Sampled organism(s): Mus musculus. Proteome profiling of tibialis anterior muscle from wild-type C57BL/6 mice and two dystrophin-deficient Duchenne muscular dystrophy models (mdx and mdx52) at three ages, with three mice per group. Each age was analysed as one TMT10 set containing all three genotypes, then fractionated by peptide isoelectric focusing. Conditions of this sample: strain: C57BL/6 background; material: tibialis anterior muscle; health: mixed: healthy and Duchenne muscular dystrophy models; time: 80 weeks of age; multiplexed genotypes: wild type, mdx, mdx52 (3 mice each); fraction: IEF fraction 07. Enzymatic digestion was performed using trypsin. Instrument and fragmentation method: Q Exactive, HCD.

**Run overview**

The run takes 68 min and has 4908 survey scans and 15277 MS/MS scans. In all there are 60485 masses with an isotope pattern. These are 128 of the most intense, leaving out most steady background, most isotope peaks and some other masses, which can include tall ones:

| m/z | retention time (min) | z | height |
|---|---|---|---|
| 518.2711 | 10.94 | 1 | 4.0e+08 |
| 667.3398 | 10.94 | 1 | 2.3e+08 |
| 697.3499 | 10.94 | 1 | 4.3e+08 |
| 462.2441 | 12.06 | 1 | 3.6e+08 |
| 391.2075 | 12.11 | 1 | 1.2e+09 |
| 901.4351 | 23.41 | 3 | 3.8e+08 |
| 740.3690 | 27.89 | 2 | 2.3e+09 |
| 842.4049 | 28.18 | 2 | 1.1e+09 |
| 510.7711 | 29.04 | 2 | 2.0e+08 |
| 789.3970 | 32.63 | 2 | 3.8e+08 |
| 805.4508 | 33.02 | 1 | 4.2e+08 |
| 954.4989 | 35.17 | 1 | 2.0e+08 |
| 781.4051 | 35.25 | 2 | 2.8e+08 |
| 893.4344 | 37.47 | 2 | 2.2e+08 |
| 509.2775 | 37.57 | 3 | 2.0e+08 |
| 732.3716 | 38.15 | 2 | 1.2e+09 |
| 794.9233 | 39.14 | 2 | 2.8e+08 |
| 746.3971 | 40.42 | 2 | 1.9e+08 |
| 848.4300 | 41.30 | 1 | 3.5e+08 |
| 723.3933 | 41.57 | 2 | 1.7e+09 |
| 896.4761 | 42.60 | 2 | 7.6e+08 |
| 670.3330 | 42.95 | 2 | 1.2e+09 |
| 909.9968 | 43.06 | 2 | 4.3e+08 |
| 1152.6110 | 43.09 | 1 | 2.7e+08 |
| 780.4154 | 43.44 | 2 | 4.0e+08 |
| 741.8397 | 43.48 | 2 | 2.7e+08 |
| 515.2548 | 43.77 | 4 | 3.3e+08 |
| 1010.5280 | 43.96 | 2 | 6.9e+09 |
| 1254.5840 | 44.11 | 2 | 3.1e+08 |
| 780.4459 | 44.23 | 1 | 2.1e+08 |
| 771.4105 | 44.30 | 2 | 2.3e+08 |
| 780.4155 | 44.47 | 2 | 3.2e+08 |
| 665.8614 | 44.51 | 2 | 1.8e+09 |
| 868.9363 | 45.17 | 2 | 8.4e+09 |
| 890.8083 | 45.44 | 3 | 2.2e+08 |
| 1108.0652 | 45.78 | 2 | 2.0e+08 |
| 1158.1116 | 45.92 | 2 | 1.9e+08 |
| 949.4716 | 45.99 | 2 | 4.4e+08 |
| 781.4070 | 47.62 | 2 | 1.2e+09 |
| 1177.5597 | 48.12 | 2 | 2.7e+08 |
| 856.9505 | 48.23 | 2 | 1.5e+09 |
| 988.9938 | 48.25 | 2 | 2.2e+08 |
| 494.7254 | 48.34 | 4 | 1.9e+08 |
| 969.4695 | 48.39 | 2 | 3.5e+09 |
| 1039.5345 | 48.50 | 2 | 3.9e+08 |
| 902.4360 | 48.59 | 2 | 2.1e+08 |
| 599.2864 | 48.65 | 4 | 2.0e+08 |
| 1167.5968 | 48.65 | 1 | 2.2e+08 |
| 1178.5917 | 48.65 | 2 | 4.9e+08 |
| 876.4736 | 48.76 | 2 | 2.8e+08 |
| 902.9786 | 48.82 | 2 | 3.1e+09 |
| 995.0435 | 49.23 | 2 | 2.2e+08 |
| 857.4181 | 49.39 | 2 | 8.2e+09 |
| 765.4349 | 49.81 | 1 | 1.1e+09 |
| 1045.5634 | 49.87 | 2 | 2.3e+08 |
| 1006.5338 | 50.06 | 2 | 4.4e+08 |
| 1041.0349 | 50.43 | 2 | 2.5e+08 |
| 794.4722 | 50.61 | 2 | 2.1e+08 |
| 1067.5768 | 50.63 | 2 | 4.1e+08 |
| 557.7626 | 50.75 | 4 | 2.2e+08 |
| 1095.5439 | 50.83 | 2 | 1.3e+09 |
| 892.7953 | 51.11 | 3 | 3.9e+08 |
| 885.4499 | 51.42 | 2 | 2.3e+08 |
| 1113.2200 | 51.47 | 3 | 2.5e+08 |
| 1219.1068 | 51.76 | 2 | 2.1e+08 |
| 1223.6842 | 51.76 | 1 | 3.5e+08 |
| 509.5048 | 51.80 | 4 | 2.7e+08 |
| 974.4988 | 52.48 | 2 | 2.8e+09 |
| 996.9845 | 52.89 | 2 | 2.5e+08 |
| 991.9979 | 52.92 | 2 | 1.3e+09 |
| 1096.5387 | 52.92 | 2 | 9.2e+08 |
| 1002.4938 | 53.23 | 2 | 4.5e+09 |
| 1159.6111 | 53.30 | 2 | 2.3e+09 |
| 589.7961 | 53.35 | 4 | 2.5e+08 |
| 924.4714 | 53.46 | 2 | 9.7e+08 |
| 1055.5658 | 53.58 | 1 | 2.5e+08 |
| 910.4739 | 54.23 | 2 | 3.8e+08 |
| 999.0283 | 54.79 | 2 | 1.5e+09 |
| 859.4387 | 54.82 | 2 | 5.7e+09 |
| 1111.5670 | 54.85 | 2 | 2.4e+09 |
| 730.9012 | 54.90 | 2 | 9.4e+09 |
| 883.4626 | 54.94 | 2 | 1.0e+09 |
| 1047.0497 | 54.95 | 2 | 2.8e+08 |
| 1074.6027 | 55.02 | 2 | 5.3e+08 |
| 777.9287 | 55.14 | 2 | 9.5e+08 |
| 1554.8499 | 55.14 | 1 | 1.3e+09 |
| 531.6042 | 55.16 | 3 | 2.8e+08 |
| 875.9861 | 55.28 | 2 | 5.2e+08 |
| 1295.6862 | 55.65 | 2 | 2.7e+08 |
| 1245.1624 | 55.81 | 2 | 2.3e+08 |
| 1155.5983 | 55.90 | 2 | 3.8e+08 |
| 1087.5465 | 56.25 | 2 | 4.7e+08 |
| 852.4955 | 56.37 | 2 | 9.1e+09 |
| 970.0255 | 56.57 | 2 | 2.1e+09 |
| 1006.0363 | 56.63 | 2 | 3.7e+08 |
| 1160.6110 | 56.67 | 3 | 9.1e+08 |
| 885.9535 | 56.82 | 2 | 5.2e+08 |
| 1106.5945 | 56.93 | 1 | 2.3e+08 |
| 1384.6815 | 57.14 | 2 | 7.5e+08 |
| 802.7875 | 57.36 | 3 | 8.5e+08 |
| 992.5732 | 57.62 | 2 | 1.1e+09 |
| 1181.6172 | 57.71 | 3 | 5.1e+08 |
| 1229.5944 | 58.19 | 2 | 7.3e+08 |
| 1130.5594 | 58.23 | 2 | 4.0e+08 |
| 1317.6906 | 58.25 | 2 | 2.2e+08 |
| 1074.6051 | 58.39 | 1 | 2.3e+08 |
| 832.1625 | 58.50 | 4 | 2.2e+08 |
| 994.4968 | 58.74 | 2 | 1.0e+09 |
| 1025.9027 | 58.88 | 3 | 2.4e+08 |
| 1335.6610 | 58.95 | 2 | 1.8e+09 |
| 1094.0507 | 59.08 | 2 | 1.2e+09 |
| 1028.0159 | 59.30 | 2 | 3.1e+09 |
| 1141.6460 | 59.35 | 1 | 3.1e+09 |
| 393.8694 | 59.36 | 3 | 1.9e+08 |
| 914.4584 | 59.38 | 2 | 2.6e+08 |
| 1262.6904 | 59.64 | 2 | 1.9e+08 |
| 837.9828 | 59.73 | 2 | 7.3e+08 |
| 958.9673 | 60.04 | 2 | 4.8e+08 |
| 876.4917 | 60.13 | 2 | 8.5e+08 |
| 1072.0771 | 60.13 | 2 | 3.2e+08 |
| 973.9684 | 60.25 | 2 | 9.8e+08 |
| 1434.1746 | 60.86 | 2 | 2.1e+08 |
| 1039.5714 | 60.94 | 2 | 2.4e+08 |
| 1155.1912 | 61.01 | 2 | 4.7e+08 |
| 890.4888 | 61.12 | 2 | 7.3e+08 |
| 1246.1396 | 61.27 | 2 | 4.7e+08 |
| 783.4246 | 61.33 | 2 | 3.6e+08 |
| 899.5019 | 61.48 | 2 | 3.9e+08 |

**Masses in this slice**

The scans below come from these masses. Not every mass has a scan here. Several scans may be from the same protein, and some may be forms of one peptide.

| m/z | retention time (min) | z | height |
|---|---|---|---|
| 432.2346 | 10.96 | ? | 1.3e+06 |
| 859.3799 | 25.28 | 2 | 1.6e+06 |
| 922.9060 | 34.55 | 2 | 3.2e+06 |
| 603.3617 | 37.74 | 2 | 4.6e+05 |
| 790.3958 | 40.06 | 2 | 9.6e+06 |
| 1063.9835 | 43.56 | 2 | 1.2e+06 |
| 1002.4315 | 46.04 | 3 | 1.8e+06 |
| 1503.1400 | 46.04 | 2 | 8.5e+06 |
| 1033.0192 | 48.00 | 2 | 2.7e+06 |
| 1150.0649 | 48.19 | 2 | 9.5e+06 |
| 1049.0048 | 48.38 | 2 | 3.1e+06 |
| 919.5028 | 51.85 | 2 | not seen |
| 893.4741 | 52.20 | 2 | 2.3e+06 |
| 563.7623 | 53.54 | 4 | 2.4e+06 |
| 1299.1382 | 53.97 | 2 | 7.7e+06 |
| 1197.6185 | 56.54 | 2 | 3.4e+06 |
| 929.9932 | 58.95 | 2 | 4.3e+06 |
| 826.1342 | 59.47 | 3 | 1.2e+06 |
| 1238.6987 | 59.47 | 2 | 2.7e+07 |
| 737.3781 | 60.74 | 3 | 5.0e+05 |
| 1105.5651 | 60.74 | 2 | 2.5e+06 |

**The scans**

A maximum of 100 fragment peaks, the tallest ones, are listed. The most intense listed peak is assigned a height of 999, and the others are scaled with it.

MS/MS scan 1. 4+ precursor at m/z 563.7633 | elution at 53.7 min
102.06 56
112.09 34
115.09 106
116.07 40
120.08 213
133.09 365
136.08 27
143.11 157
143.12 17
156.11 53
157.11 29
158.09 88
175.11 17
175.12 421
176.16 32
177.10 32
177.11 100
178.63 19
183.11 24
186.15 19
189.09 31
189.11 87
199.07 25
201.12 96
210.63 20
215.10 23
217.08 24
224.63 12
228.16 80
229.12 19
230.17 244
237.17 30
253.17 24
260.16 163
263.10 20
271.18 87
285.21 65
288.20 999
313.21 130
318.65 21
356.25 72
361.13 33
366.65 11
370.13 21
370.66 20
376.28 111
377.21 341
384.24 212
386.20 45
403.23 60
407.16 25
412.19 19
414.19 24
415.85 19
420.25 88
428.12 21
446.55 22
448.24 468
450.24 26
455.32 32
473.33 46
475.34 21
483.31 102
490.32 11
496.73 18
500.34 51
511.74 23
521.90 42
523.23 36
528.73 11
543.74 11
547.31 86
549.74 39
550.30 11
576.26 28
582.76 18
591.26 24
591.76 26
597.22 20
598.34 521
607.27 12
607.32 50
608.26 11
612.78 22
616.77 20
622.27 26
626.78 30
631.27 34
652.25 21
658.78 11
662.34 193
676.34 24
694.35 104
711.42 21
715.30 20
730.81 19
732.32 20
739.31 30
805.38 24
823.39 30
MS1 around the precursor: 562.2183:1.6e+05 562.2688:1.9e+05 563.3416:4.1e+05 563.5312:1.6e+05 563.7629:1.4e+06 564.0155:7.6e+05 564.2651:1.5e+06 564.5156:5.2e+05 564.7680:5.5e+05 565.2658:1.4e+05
Proposed peptide: (+229.16)-M(+15.99)AVDISESEAIESGFDIR, carrying a potassium ion in place of a proton (+37.956 Da) at an undetermined site
Assignment confidence: 90%
Peak assignments: 102.06 is imm(E) | 112.09 is imm(R-NH3) | 120.08 is imm(F) | 157.11 is y1-H2O | 158.09 is y1-NH3 | 175.12 is y1 | 183.11 is int IS-H2O | 189.09 is int SE-CO | 199.07 is int SE-H2O | 201.12 is int IS | 215.10 is int VD | 217.08 is int SE | 229.12 is int DI | 230.17 is whole tag | 263.10 is int FD | 271.18 is y2-NH3 | 288.20 is y2 | 377.21 is b1 | 384.24 is b2-CH4SO | 386.20 is y3-NH3 | 403.23 is y3 | 407.16 is int SGFD | 420.25 is a2 | 448.24 is b2 | 483.31 is b3-CH4SO | 523.23 is y9++ | 547.31 is b3 | 550.30 is y4 | 598.34 is b4-CH4SO | 607.32 is y5 | 622.27 is y11-H2O++ | 631.27 is y11++ | 662.34 is b4 | 676.34 is y6-H2O | 694.35 is y6 | 711.42 is b5-CH4SO | 730.81 is y13-NH3++ | 739.31 is y13++

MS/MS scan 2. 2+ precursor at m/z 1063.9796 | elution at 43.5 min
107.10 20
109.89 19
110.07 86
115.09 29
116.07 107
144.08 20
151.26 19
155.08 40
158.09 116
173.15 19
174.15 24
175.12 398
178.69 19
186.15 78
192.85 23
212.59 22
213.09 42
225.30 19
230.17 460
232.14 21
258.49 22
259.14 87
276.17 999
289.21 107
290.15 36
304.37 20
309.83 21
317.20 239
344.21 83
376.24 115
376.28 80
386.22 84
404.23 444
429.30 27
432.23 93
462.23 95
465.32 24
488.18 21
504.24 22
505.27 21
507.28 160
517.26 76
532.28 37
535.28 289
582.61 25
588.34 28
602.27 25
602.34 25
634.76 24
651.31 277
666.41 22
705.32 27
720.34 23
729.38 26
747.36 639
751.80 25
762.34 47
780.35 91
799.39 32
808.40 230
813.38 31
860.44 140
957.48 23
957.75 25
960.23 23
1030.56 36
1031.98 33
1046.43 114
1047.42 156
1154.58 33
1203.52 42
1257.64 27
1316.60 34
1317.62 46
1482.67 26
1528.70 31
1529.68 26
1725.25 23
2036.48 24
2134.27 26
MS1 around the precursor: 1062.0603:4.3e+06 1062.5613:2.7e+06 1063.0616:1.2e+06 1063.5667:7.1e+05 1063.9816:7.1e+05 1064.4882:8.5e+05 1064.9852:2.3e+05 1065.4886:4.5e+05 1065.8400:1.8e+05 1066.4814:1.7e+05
Proposed peptide: (+229.16)-SSMPDLPGAM(+15.99)DEPYDTR
Assignment confidence: 99%
Peak assignments: 155.08 is int PG | 158.09 is y1-NH3 | 175.12 is y1 | 213.09 is int PD | 230.17 is whole tag | 259.14 is y2-NH3 | 276.17 is y2 | 289.21 is a1 | 317.20 is b1 | 376.24 is a2 | 386.22 is b2-H2O | 404.23 is b2 | 488.18 is int PGAM(+15.99)D | 507.28 is a3 | 517.26 is b3-H2O | 535.28 is b3 | 651.31 is y5 | 747.36 is b5 | 762.34 is y6-H2O | 780.35 is y6 | 860.44 is b6 | 957.48 is b7 | 1031.98 is prec-CH4SO++ | 1203.52 is y11-CH4SO | 1316.60 is y12-CH4SO | 1317.62 is y12-CH4SO iso1 | 1528.70 is y14-CH4SO

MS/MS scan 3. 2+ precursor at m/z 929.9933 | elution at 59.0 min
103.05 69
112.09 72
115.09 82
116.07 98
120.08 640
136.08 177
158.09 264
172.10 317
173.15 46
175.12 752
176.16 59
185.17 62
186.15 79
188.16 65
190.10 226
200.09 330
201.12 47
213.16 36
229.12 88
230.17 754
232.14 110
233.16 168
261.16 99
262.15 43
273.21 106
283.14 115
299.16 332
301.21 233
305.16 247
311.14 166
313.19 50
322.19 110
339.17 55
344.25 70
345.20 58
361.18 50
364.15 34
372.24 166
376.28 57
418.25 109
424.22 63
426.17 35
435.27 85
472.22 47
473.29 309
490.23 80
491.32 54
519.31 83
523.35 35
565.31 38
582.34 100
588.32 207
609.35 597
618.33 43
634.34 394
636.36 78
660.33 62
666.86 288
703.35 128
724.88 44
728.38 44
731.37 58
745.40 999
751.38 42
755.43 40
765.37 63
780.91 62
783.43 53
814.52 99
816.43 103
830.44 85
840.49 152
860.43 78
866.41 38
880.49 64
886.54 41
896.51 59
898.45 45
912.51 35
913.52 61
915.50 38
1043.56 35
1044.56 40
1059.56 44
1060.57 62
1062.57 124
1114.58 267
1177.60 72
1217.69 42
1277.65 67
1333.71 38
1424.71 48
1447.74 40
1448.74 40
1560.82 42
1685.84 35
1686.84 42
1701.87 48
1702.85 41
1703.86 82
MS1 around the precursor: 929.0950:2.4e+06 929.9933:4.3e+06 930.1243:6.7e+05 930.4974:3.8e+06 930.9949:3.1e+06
Proposed peptide: (+229.16)-VVLDDK(+100.02)DYFLFR
Assignment confidence: 90%
Peak assignments: 112.09 is imm(R-NH3) | 120.08 is imm(F) | 136.08 is imm(Y) | 158.09 is y1-NH3 | 175.12 is y1 | 230.17 is whole tag | 305.16 is y2-NH3 | 322.19 is y2 | 418.25 is y3-NH3 | 424.22 is int YFL | 426.17 is int DYF | 435.27 is y3 | 565.31 is y4-NH3 | 582.34 is y4 | 728.38 is y5-NH3 | 745.40 is y5 | 860.43 is y6 | 1114.58 is b7 | 1277.65 is b8 | 1424.71 is b9

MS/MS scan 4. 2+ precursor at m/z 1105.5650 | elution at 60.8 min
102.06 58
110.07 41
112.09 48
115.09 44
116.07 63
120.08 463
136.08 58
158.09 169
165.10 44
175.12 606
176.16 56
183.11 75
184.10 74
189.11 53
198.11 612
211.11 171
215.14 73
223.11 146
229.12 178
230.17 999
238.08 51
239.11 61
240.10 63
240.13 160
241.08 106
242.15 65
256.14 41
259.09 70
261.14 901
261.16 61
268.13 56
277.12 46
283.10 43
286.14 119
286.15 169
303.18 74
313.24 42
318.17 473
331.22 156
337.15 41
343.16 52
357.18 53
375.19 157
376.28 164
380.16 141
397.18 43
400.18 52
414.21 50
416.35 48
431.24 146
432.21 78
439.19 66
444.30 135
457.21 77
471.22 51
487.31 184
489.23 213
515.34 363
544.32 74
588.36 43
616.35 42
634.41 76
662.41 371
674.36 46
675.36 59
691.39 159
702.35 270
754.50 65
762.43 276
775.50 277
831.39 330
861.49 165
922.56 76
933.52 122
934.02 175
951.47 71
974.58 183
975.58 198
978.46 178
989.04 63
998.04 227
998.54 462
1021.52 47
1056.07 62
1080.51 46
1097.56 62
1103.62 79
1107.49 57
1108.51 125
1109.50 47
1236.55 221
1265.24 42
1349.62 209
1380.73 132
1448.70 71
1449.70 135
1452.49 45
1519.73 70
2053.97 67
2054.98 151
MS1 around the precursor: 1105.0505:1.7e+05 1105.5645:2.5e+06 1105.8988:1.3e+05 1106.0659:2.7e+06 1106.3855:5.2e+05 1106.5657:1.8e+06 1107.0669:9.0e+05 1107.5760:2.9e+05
Proposed peptide: (+229.16)-DEK(+100.02)EFEELVAFIQQR
Assignment confidence: 90%
Peak assignments: 102.06 is imm(E) | 112.09 is imm(R-NH3) | 120.08 is imm(F) | 158.09 is y1-NH3 | 175.12 is y1 | 230.17 is whole tag | 286.15 is y2-NH3 | 303.18 is y2 | 414.21 is y3-NH3 | 431.24 is y3 | 544.32 is y4 | 674.36 is a3 | 691.39 is y5 | 702.35 is b3 | 762.43 is y6 | 831.39 is b4 | 861.49 is y7 | 974.58 is y8 | 975.58 is y8 iso1 | 978.46 is b5 | 1103.62 is y9 | 1236.55 is b7 | 1448.70 is b9 | 1519.73 is b10

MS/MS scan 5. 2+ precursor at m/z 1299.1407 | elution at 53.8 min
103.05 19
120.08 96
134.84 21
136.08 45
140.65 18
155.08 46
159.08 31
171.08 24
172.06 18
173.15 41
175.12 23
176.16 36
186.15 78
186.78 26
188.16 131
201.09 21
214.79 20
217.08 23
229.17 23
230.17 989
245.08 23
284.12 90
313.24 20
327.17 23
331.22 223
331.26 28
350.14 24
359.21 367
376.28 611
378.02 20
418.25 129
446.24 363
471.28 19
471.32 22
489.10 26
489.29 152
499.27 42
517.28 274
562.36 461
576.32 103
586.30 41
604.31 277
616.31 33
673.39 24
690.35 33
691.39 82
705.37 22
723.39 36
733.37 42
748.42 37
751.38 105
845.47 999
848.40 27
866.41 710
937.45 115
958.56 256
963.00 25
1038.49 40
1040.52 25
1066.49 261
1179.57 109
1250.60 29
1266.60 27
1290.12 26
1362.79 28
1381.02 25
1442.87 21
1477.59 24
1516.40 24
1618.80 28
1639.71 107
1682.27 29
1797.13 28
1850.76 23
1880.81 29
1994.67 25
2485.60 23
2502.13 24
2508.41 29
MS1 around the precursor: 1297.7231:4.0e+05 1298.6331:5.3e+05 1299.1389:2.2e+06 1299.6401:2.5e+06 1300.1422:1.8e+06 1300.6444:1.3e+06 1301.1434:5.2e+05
Proposed peptide: (+229.16)-ESASFDAEISEEDIPGEWK(+229.16)
Assignment confidence: 99%
Peak assignments: 120.08 is imm(F) | 155.08 is int PG | 159.08 is int SA | 201.09 is int AE | 217.08 is int SE | 230.17 is whole tag | 245.08 is int ED | 284.12 is int PGE | 331.22 is a1 | 350.14 is int SFD | 359.21 is b1 | 376.28 is y1 | 418.25 is a2 | 446.24 is b2 | 489.29 is a3 | 499.27 is b3-H2O | 517.28 is b3 | 562.36 is y2 | 576.32 is a4 | 586.30 is b4-H2O | 604.31 is b4 | 673.39 is y3-H2O | 691.39 is y3 | 723.39 is a5 | 733.37 is b5-H2O | 748.42 is y4 | 751.38 is b5 | 845.47 is y5 | 848.40 is b6-H2O | 866.41 is b6 | 937.45 is b7 | 958.56 is y6 | 1038.49 is a8 | 1066.49 is b8 | 1179.57 is b9 | 1266.60 is b10 | 1639.71 is b13

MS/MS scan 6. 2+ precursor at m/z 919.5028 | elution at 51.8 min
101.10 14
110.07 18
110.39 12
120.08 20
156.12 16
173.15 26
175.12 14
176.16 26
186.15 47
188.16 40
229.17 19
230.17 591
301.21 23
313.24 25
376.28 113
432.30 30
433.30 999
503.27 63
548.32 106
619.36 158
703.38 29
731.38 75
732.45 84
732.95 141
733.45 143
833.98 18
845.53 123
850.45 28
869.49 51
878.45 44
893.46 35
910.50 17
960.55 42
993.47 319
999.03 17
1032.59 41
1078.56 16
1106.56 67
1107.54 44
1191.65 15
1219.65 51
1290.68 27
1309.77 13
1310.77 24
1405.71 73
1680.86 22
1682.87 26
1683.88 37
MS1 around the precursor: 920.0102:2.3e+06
Proposed peptide: (+229.16)-ASDK(+100.02)FDIIADGK(+229.16)
Assignment confidence: 90%
Peak assignments: 120.08 is imm(F) | 230.17 is whole tag | 301.21 is b1 | 376.28 is y1 | 433.30 is y2 | 503.27 is b3 | 548.32 is y3 | 619.36 is y4 | 703.38 is a4 | 731.38 is b4 | 732.45 is y5 | 845.53 is y6 | 850.45 is a5 | 878.45 is b5 | 910.50 is prec-H2O++ | 960.55 is y7 | 993.47 is b6 | 1078.56 is a7 | 1106.56 is b7 | 1191.65 is a8 | 1219.65 is b8 | 1290.68 is b9 | 1405.71 is b10

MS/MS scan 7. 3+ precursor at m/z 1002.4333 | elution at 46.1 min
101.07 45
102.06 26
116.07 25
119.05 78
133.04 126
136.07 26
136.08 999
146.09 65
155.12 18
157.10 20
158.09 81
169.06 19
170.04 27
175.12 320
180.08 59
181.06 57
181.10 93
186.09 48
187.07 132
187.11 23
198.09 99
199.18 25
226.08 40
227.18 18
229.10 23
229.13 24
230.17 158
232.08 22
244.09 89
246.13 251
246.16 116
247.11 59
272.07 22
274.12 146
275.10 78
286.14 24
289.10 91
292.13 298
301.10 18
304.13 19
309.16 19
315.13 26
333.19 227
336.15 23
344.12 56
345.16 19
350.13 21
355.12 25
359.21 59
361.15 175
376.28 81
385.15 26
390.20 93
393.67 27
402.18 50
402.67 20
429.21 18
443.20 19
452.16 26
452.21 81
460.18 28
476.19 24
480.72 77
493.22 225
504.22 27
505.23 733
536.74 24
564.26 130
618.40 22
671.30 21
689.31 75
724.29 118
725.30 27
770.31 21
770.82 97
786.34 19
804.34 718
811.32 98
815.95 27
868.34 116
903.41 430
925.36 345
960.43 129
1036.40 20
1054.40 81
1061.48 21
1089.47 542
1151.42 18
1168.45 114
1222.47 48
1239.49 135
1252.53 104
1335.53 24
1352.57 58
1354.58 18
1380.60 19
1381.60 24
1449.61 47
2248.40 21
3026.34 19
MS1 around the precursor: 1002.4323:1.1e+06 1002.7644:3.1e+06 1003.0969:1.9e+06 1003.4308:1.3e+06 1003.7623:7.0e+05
Proposed peptide: (+229.16)-C(+57.02)DPSDVGEYQC(+57.02)IIANEGGSC(+57.02)AC(+57.02)SAR
Assignment confidence: 99%
Peak assignments: 101.07 is imm(Q) | 102.06 is imm(E) | 133.04 is imm(C(cam)) | 136.08 is imm(Y) | 157.10 is int VG | 158.09 is y1-NH3 | 169.06 is int GE-H2O | 175.12 is y1 | 186.09 is int AN | 187.07 is int GE | 199.18 is int II-CO | 226.08 is int NE-H2O | 227.18 is int II | 229.13 is y2-NH3 | 230.17 is whole tag | 232.08 is int C(+57.02)A | 244.09 is int NE | 246.16 is y2 | 274.12 is y5-NH3++ | 286.14 is int VGE | 289.10 is int QC(+57.02) | 292.13 is int YQ | 315.13 is int ANE | 333.19 is y3 | 350.13 is int GEY | 390.20 is b1 | 402.18 is int QC(+57.02)I | 452.16 is int YQC(+57.02) | 476.19 is y4-NH3 | 493.22 is y4 | 505.23 is b2 | 564.26 is y5 | 671.30 is b4-H2O | 689.31 is b4 | 724.29 is y6 | 786.34 is b5-H2O | 804.34 is b5 | 811.32 is y7 | 868.34 is y8 | 903.41 is b6 | 925.36 is y9 | 960.43 is b7 | 1036.40 is y10-H2O | 1054.40 is y10 | 1061.48 is a8 | 1089.47 is b8 | 1151.42 is y11-NH3 | 1168.45 is y11 | 1222.47 is y12-NH3 | 1239.49 is y12 | 1252.53 is b9 | 1352.57 is y13 | 1380.60 is b10 | 1381.60 is b10 iso1

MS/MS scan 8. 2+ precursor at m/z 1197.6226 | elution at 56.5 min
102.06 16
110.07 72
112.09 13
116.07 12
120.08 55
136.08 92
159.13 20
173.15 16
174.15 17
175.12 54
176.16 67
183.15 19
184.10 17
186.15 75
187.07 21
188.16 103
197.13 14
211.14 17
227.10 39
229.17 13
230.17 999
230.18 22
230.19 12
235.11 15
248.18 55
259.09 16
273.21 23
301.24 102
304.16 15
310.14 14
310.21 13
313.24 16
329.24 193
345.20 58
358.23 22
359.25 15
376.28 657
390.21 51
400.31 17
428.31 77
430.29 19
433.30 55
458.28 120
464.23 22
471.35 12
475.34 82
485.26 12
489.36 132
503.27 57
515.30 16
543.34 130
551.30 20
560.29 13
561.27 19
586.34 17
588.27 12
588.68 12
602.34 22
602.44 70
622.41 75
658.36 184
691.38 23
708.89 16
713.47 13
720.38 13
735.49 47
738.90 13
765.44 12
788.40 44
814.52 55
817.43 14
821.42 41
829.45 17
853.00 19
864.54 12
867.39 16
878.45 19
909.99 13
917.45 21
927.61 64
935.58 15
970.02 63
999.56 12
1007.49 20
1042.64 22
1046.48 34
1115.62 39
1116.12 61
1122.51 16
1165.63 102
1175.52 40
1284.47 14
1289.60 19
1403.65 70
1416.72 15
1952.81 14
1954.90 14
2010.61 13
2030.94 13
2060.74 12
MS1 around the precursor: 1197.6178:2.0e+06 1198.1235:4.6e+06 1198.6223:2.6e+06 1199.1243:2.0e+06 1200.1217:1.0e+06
Proposed peptide: (+229.16)-K(+100.02)GSGEEEEIDIM(+15.99)ELLK(+229.16)
Assignment confidence: 90%
Peak assignments: 102.06 is imm(E) | 230.17 is whole tag | 359.25 is y1-NH3 | 376.28 is y1 | 430.29 is a1 | 458.28 is b1 | 471.35 is y2-H2O | 489.36 is y2 | 515.30 is b2 | 588.27 is b8++ | 602.34 is b3 | 602.44 is y3 | 713.47 is y4-H2O | 788.40 is b5 | 814.52 is y5-CH4SO | 917.45 is b6 | 927.61 is y6-CH4SO | 1042.64 is y7-CH4SO | 1046.48 is b7 | 1165.63 is prec-CH4SO++ | 1175.52 is b8 | 1403.65 is b10

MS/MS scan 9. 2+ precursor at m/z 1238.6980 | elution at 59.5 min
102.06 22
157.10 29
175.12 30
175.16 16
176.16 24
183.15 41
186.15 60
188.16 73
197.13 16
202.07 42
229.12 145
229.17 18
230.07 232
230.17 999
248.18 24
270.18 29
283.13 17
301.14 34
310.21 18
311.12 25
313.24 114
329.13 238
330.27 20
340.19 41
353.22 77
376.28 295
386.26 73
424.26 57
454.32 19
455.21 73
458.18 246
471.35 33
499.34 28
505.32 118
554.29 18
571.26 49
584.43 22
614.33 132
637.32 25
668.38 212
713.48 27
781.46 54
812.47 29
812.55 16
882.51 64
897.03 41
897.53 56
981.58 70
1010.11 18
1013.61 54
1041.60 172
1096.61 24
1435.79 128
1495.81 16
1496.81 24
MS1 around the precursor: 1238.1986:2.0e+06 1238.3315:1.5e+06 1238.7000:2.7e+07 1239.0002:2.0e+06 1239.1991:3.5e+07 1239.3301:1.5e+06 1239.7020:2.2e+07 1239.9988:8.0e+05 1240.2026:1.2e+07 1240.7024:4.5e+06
Proposed peptide: (+229.16)-EVELLK(+100.02)PIEDVTIYEK(+229.16)
Assignment confidence: 85%
Alternative assignments: anything else (15%)
Peak assignments: 102.06 is imm(E) | 230.17 is whole tag | 340.19 is int PIE | 376.28 is y1 | 455.21 is int PIED | 505.32 is y2 | 554.29 is int PIEDV | 668.38 is y3 | 781.46 is y4 | 882.51 is y5 | 981.58 is y6 | 1013.61 is a6 | 1041.60 is b6 | 1096.61 is y7 | 1435.79 is y10 | 1495.81 is b10 | 1496.81 is b10 iso1

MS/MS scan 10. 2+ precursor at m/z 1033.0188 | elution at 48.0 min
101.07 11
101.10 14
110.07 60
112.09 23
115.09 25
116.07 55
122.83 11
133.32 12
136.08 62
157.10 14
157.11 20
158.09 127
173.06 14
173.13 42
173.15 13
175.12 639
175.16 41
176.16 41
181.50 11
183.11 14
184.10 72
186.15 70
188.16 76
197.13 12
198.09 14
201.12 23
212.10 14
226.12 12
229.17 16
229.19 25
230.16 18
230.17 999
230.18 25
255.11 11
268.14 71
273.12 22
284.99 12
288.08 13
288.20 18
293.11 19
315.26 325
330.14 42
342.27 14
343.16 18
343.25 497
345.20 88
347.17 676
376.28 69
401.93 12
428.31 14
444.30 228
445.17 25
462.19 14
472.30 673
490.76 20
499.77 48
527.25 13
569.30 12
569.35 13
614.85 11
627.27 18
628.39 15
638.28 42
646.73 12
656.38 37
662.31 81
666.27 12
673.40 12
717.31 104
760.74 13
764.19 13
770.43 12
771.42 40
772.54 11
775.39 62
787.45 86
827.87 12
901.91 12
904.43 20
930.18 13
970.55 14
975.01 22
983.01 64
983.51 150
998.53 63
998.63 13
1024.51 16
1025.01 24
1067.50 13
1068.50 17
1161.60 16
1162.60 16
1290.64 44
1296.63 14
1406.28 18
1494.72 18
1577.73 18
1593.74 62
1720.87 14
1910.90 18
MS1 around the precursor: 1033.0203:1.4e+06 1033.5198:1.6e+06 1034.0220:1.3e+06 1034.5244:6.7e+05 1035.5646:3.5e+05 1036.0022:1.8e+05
Proposed peptide: (+229.16)-LEPSNK(+100.02)YEISIDGDR
Assignment confidence: 90%
Peak assignments: 112.09 is imm(R-NH3) | 136.08 is imm(Y) | 157.11 is y1-H2O | 158.09 is y1-NH3 | 173.06 is int DG | 173.13 is int IS-CO | 175.12 is y1 | 183.11 is int IS-H2O | 201.12 is int IS | 230.17 is whole tag | 273.12 is y2-NH3 | 288.08 is int DGD | 293.11 is int YE | 315.26 is a1 | 330.14 is y3-NH3 | 343.16 is int NK(+100.02) | 343.25 is b1 | 347.17 is y3 | 444.30 is a2 | 445.17 is y4-NH3 | 462.19 is y4 | 472.30 is b2 | 527.25 is int PSNK(+100.02) | 569.35 is b3 | 628.39 is a4 | 656.38 is b4 | 662.31 is y6 | 770.43 is b5 | 775.39 is y7 | 904.43 is y8 | 970.55 is a6 | 998.53 is b6 | 1024.51 is prec-NH3++ | 1025.01 is prec-NH3++ iso1 | 1067.50 is y9 | 1068.50 is y9 iso1 | 1161.60 is b7 | 1162.60 is b7 iso1 | 1290.64 is b8 | 1593.74 is y13

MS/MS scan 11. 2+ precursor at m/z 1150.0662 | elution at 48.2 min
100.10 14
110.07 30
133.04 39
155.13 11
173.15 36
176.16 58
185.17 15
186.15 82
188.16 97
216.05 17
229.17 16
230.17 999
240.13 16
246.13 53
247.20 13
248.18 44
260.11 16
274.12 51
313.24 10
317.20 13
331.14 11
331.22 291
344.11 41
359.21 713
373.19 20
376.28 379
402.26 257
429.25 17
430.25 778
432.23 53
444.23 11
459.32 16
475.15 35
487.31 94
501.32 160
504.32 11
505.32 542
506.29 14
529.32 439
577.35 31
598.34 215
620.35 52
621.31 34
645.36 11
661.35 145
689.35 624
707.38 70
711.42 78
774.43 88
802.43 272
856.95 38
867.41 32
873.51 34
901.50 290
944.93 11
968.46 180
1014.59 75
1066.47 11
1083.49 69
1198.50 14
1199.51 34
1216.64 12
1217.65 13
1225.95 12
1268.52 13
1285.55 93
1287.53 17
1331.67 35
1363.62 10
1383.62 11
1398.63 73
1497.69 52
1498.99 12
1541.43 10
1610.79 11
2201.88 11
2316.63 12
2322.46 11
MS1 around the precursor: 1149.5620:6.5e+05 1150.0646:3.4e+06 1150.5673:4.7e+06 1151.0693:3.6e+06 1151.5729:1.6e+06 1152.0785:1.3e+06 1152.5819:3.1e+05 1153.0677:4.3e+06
Proposed peptide: (+229.16)-EAVC(+57.02)IVLSDDTC(+57.02)SDEK(+229.16)
Assignment confidence: 99%
Peak assignments: 133.04 is imm(C(cam)) | 230.17 is whole tag | 246.13 is int C(+57.02)I-CO | 260.11 is int VC(+57.02) | 274.12 is int C(+57.02)I | 331.14 is int AVC(+57.02) | 331.22 is a1 | 359.21 is b1 | 373.19 is int VC(+57.02)I | 376.28 is y1 | 402.26 is a2 | 430.25 is b2 | 444.23 is int AVC(+57.02)I | 487.31 is y2-H2O | 501.32 is a3 | 505.32 is y2 | 529.32 is b3 | 620.35 is y3 | 661.35 is a4 | 689.35 is b4 | 707.38 is y4 | 774.43 is a5 | 802.43 is b5 | 867.41 is y5 | 873.51 is a6 | 901.50 is b6 | 968.46 is y6 | 1014.59 is b7 | 1083.49 is y7 | 1216.64 is b9 | 1217.65 is b9 iso1 | 1268.52 is y9-NH3 | 1285.55 is y9 | 1331.67 is b10 | 1398.63 is y10 | 1497.69 is y11 | 1610.79 is y12

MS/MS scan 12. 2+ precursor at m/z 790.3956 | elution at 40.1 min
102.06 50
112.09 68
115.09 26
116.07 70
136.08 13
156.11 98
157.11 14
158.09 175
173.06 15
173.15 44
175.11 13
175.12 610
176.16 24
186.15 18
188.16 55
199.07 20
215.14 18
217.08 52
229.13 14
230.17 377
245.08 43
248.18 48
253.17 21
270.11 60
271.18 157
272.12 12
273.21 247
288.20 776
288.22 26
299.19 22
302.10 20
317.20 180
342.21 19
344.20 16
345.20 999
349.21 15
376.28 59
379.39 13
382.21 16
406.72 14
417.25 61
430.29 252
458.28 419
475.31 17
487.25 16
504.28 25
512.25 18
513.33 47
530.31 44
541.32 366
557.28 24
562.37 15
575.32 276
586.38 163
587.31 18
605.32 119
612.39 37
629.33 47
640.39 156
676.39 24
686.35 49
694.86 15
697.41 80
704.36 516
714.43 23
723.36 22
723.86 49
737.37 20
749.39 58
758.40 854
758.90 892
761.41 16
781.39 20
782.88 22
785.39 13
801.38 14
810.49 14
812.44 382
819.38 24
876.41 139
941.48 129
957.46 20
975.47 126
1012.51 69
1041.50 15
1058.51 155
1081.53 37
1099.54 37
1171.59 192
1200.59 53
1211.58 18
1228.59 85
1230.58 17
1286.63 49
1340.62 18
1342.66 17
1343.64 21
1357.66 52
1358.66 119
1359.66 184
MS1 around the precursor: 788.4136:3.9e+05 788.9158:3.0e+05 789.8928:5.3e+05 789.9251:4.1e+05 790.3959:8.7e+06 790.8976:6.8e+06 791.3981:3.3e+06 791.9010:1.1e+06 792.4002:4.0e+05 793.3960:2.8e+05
Proposed peptide: (+229.16)-DLM(+15.99)VGDEASELR
Assignment confidence: 99%
Peak assignments: 102.06 is imm(E) | 112.09 is imm(R-NH3) | 157.11 is y1-H2O | 158.09 is y1-NH3 | 173.06 is int GD | 175.12 is y1 | 199.07 is int SE-H2O | 217.08 is int SE | 230.17 is whole tag | 245.08 is int DE | 271.18 is y2-NH3 | 272.12 is int VGD | 288.20 is y2 | 302.10 is int GDE | 317.20 is a1 | 345.20 is b1 | 417.25 is y3 | 430.29 is a2 | 458.28 is b2 | 487.25 is y4-NH3 | 504.28 is y4 | 541.32 is b3-CH4SO | 575.32 is y5 | 587.31 is b3-H2O | 605.32 is b3 | 640.39 is b4-CH4SO | 686.35 is y6-H2O | 697.41 is b5-CH4SO | 704.36 is y6 | 758.40 is prec-CH4SO++ | 758.90 is prec-CH4SO++ iso1 | 761.41 is b5 | 781.39 is prec-H2O++ | 801.38 is y7-H2O | 812.44 is b6-CH4SO | 819.38 is y7 | 876.41 is y8 | 941.48 is b7-CH4SO | 957.46 is y9-H2O | 975.47 is y9 | 1012.51 is b8-CH4SO | 1058.51 is b8-H2O | 1171.59 is y11-CH4SO | 1228.59 is b10-CH4SO

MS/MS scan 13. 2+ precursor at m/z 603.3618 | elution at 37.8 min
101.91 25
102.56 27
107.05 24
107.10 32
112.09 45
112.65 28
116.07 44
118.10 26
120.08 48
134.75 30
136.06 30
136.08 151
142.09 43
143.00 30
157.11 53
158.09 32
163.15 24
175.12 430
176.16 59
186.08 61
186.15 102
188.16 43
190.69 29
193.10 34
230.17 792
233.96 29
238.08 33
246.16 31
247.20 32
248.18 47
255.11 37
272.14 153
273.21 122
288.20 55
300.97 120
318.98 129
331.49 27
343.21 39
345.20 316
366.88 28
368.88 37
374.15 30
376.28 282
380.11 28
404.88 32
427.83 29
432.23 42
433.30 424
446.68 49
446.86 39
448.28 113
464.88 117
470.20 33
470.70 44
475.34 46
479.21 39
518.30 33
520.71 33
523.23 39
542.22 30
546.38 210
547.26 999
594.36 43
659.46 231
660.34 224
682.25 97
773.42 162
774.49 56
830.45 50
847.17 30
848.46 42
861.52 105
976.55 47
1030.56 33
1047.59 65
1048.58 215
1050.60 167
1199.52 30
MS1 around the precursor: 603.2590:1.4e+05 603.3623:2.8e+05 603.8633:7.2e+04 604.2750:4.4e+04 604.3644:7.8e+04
Proposed peptide: (+229.16)-DSDILGK(+229.16)
Assignment confidence: 99%
Peak assignments: 230.17 is whole tag | 345.20 is b1 | 376.28 is y1 | 432.23 is b2 | 433.30 is y2 | 546.38 is y3 | 547.26 is b3 | 594.36 is prec-H2O++ | 659.46 is y4 | 660.34 is b4 | 773.42 is b5 | 774.49 is y5 | 830.45 is b6 | 861.52 is y6

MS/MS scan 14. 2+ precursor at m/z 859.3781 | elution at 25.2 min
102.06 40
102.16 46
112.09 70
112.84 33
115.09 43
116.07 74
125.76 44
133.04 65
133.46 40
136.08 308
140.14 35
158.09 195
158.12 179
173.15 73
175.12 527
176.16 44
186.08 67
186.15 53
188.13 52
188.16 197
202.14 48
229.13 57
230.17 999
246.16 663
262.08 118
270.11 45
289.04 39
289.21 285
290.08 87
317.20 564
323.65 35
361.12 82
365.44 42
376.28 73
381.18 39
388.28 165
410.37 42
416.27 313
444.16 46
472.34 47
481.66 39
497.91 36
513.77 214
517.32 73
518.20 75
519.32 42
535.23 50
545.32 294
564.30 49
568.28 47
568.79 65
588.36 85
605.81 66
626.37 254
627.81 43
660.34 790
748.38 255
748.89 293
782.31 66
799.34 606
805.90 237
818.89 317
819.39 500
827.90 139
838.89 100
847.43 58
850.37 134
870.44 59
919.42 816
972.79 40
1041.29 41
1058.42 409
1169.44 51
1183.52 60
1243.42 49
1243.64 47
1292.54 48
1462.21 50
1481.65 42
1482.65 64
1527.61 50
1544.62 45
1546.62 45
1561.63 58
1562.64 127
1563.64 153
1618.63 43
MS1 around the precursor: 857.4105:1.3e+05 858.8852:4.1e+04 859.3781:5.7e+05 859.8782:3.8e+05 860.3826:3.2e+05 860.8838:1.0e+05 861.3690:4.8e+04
Proposed peptide: (+229.16)-SVEDSGDYTC(+57.02)EAR
Assignment confidence: 99%
Peak assignments: 102.06 is imm(E) | 112.09 is imm(R-NH3) | 133.04 is imm(C(cam)) | 136.08 is imm(Y) | 158.09 is y1-NH3 | 175.12 is y1 | 229.13 is y2-NH3 | 230.17 is whole tag | 246.16 is y2 | 262.08 is int TC(+57.02) | 289.21 is a1 | 290.08 is int C(+57.02)E | 317.20 is b1 | 361.12 is int C(+57.02)EA | 388.28 is a2 | 416.27 is b2 | 517.32 is a3 | 518.20 is y4-NH3 | 535.23 is y4 | 545.32 is b3 | 660.34 is b4 | 782.31 is y6-NH3 | 799.34 is y6 | 850.37 is prec-H2O++ | 919.42 is b7 | 1058.42 is y9

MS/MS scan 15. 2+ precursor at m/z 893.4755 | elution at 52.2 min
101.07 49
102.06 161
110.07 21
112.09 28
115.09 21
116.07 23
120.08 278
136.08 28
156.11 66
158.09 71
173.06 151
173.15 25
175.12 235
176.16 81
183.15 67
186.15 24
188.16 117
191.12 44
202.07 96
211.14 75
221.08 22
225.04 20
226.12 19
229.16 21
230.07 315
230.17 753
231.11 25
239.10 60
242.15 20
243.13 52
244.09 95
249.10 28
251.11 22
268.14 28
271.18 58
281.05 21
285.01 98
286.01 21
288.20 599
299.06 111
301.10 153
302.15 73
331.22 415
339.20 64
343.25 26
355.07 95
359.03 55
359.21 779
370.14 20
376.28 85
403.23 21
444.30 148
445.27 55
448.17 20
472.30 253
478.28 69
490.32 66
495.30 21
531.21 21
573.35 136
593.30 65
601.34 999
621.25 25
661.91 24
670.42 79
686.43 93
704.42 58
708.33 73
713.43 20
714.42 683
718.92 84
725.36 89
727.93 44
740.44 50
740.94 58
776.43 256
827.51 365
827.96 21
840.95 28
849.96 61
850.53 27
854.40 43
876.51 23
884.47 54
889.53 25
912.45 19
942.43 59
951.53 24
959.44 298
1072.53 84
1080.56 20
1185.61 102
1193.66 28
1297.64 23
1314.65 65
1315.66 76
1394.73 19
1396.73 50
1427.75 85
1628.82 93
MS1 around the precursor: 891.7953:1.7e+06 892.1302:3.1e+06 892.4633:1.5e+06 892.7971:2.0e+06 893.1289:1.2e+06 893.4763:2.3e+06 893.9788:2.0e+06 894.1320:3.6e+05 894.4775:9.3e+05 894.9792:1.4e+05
Proposed peptide: (+229.16)-EIEIIPLQRDDES
Assignment confidence: 99%
Peak assignments: 101.07 is imm(Q) | 102.06 is imm(E) | 112.09 is imm(R-NH3) | 183.15 is int IP-CO | 211.14 is int IP | 230.17 is whole tag | 242.15 is int LQ | 243.13 is int IE | 331.22 is a1 | 339.20 is int PLQ | 359.21 is b1 | 444.30 is a2 | 472.30 is b2 | 495.30 is int PLQR | 573.35 is a3 | 593.30 is y10++ | 601.34 is b3 | 621.25 is y5 | 686.43 is a4 | 714.42 is b4 | 718.92 is b10++ | 725.36 is int PLQRDD | 776.43 is b11++ | 827.51 is b5 | 840.95 is b12++ | 884.47 is prec-H2O++ | 959.44 is y8 | 1072.53 is y9 | 1185.61 is y10 | 1314.65 is y11 | 1315.66 is y11 iso1 | 1427.75 is y12

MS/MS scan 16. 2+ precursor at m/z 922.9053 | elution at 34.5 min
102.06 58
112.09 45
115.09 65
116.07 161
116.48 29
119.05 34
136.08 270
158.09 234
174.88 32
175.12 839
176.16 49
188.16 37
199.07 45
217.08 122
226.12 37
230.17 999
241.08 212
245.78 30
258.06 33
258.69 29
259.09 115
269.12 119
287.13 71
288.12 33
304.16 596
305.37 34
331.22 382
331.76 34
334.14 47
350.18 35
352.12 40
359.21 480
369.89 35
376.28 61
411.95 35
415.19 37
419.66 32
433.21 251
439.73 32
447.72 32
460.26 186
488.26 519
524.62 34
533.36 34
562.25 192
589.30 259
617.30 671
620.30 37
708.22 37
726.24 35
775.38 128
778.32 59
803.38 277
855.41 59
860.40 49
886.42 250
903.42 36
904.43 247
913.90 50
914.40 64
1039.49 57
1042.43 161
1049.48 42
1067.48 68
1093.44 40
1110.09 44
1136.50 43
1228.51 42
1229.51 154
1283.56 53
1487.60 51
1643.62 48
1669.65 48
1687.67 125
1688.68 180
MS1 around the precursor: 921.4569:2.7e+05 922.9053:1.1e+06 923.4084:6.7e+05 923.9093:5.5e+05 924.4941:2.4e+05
Proposed peptide: (+229.16)-EEEWTYSEEEER
Assignment confidence: 99%
Peak assignments: 102.06 is imm(E) | 112.09 is imm(R-NH3) | 136.08 is imm(Y) | 158.09 is y1-NH3 | 175.12 is y1 | 199.07 is int SE-H2O | 217.08 is int SE | 230.17 is whole tag | 241.08 is int EE-H2O | 259.09 is int EE | 287.13 is y2-NH3 | 304.16 is y2 | 331.22 is a1 | 359.21 is b1 | 415.19 is y3-H2O | 433.21 is y3 | 460.26 is a2 | 488.26 is b2 | 562.25 is y4 | 589.30 is a3 | 617.30 is b3 | 775.38 is a4 | 778.32 is y6 | 803.38 is b4 | 886.42 is b5-H2O | 904.43 is b5 | 913.90 is prec-H2O++ | 914.40 is prec-NH3++ | 1039.49 is a6 | 1042.43 is y8 | 1049.48 is b6-H2O | 1067.48 is b6 | 1136.50 is b7-H2O | 1228.51 is y9 | 1283.56 is b8

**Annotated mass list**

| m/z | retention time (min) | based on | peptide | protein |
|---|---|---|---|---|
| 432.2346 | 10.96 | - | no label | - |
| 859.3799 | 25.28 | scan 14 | (+229.16)-SVEDSGDYTC(+57.02)EAR | Ttn |
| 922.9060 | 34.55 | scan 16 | (+229.16)-EEEWTYSEEEER | Ttn |
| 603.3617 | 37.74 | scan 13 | (+229.16)-DSDILGK(+229.16) | Hspe1 |
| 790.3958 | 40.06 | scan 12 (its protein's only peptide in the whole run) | (+229.16)-DLM(+15.99)VGDEASELR | Actr2 (rests on one peptide) |
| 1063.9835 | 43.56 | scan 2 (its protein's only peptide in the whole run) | (+229.16)-SSMPDLPGAM(+15.99)DEPYDTR | Kyat1 (rests on one peptide) |
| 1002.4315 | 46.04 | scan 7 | (+229.16)-C(+57.02)DPSDVGEYQC(+57.02)IIANEGGSC(+57.02)AC(+57.02)SAR | Ttn |
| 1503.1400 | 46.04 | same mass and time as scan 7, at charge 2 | (+229.16)-C(+57.02)DPSDVGEYQC(+57.02)IIANEGGSC(+57.02)AC(+57.02)SAR | Ttn |
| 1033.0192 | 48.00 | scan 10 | (+229.16)-LEPSNK(+100.02)YEISIDGDR | Ttn |
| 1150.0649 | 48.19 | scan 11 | (+229.16)-EAVC(+57.02)IVLSDDTC(+57.02)SDEK(+229.16) | Vcp |
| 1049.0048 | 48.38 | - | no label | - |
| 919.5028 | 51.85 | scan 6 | (+229.16)-ASDK(+100.02)FDIIADGK(+229.16) | Ttn |
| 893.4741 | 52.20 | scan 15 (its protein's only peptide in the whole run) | (+229.16)-EIEIIPLQRDDES | Impa1 (rests on one peptide) |
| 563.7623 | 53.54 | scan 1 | (+229.16)-M(+15.99)AVDISESEAIESGFDIR with a potassium ion in place of a proton (+37.956 Da); the site is not settled | Ttn |
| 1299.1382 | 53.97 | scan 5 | (+229.16)-ESASFDAEISEEDIPGEWK(+229.16) | Ttn |
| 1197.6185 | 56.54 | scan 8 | (+229.16)-K(+100.02)GSGEEEEIDIM(+15.99)ELLK(+229.16) | Ttn |
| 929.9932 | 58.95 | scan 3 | (+229.16)-VVLDDK(+100.02)DYFLFR | Hspe1 |
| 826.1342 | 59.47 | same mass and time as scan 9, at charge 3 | (+229.16)-EVELLK(+100.02)PIEDVTIYEK(+229.16) | Ttn |
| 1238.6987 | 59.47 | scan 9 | (+229.16)-EVELLK(+100.02)PIEDVTIYEK(+229.16) | Ttn |
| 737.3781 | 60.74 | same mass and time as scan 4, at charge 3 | (+229.16)-DEK(+100.02)EFEELVAFIQQR | Ttn |
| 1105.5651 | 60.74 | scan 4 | (+229.16)-DEK(+100.02)EFEELVAFIQQR | Ttn |

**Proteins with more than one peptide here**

- Scans 1, 4, 5, 6, 7, 8, 9, 10, 14 and 16: 10 peptides of Titin (Ttn, A2ASS6). These scans cover residues 1281-1298, 5905-5929, 8257-8269, 9457-9472, 9523-9537, 9585-9599, 10371-10382, 13185-13219 and 13315-13326 of its 35213 residues.
- Scans 3 and 13: 2 peptides of 10 kDa heat shock protein, mitochondrial (Hspe1, Q64433). These scans cover residues 81-99 of its 102 residues.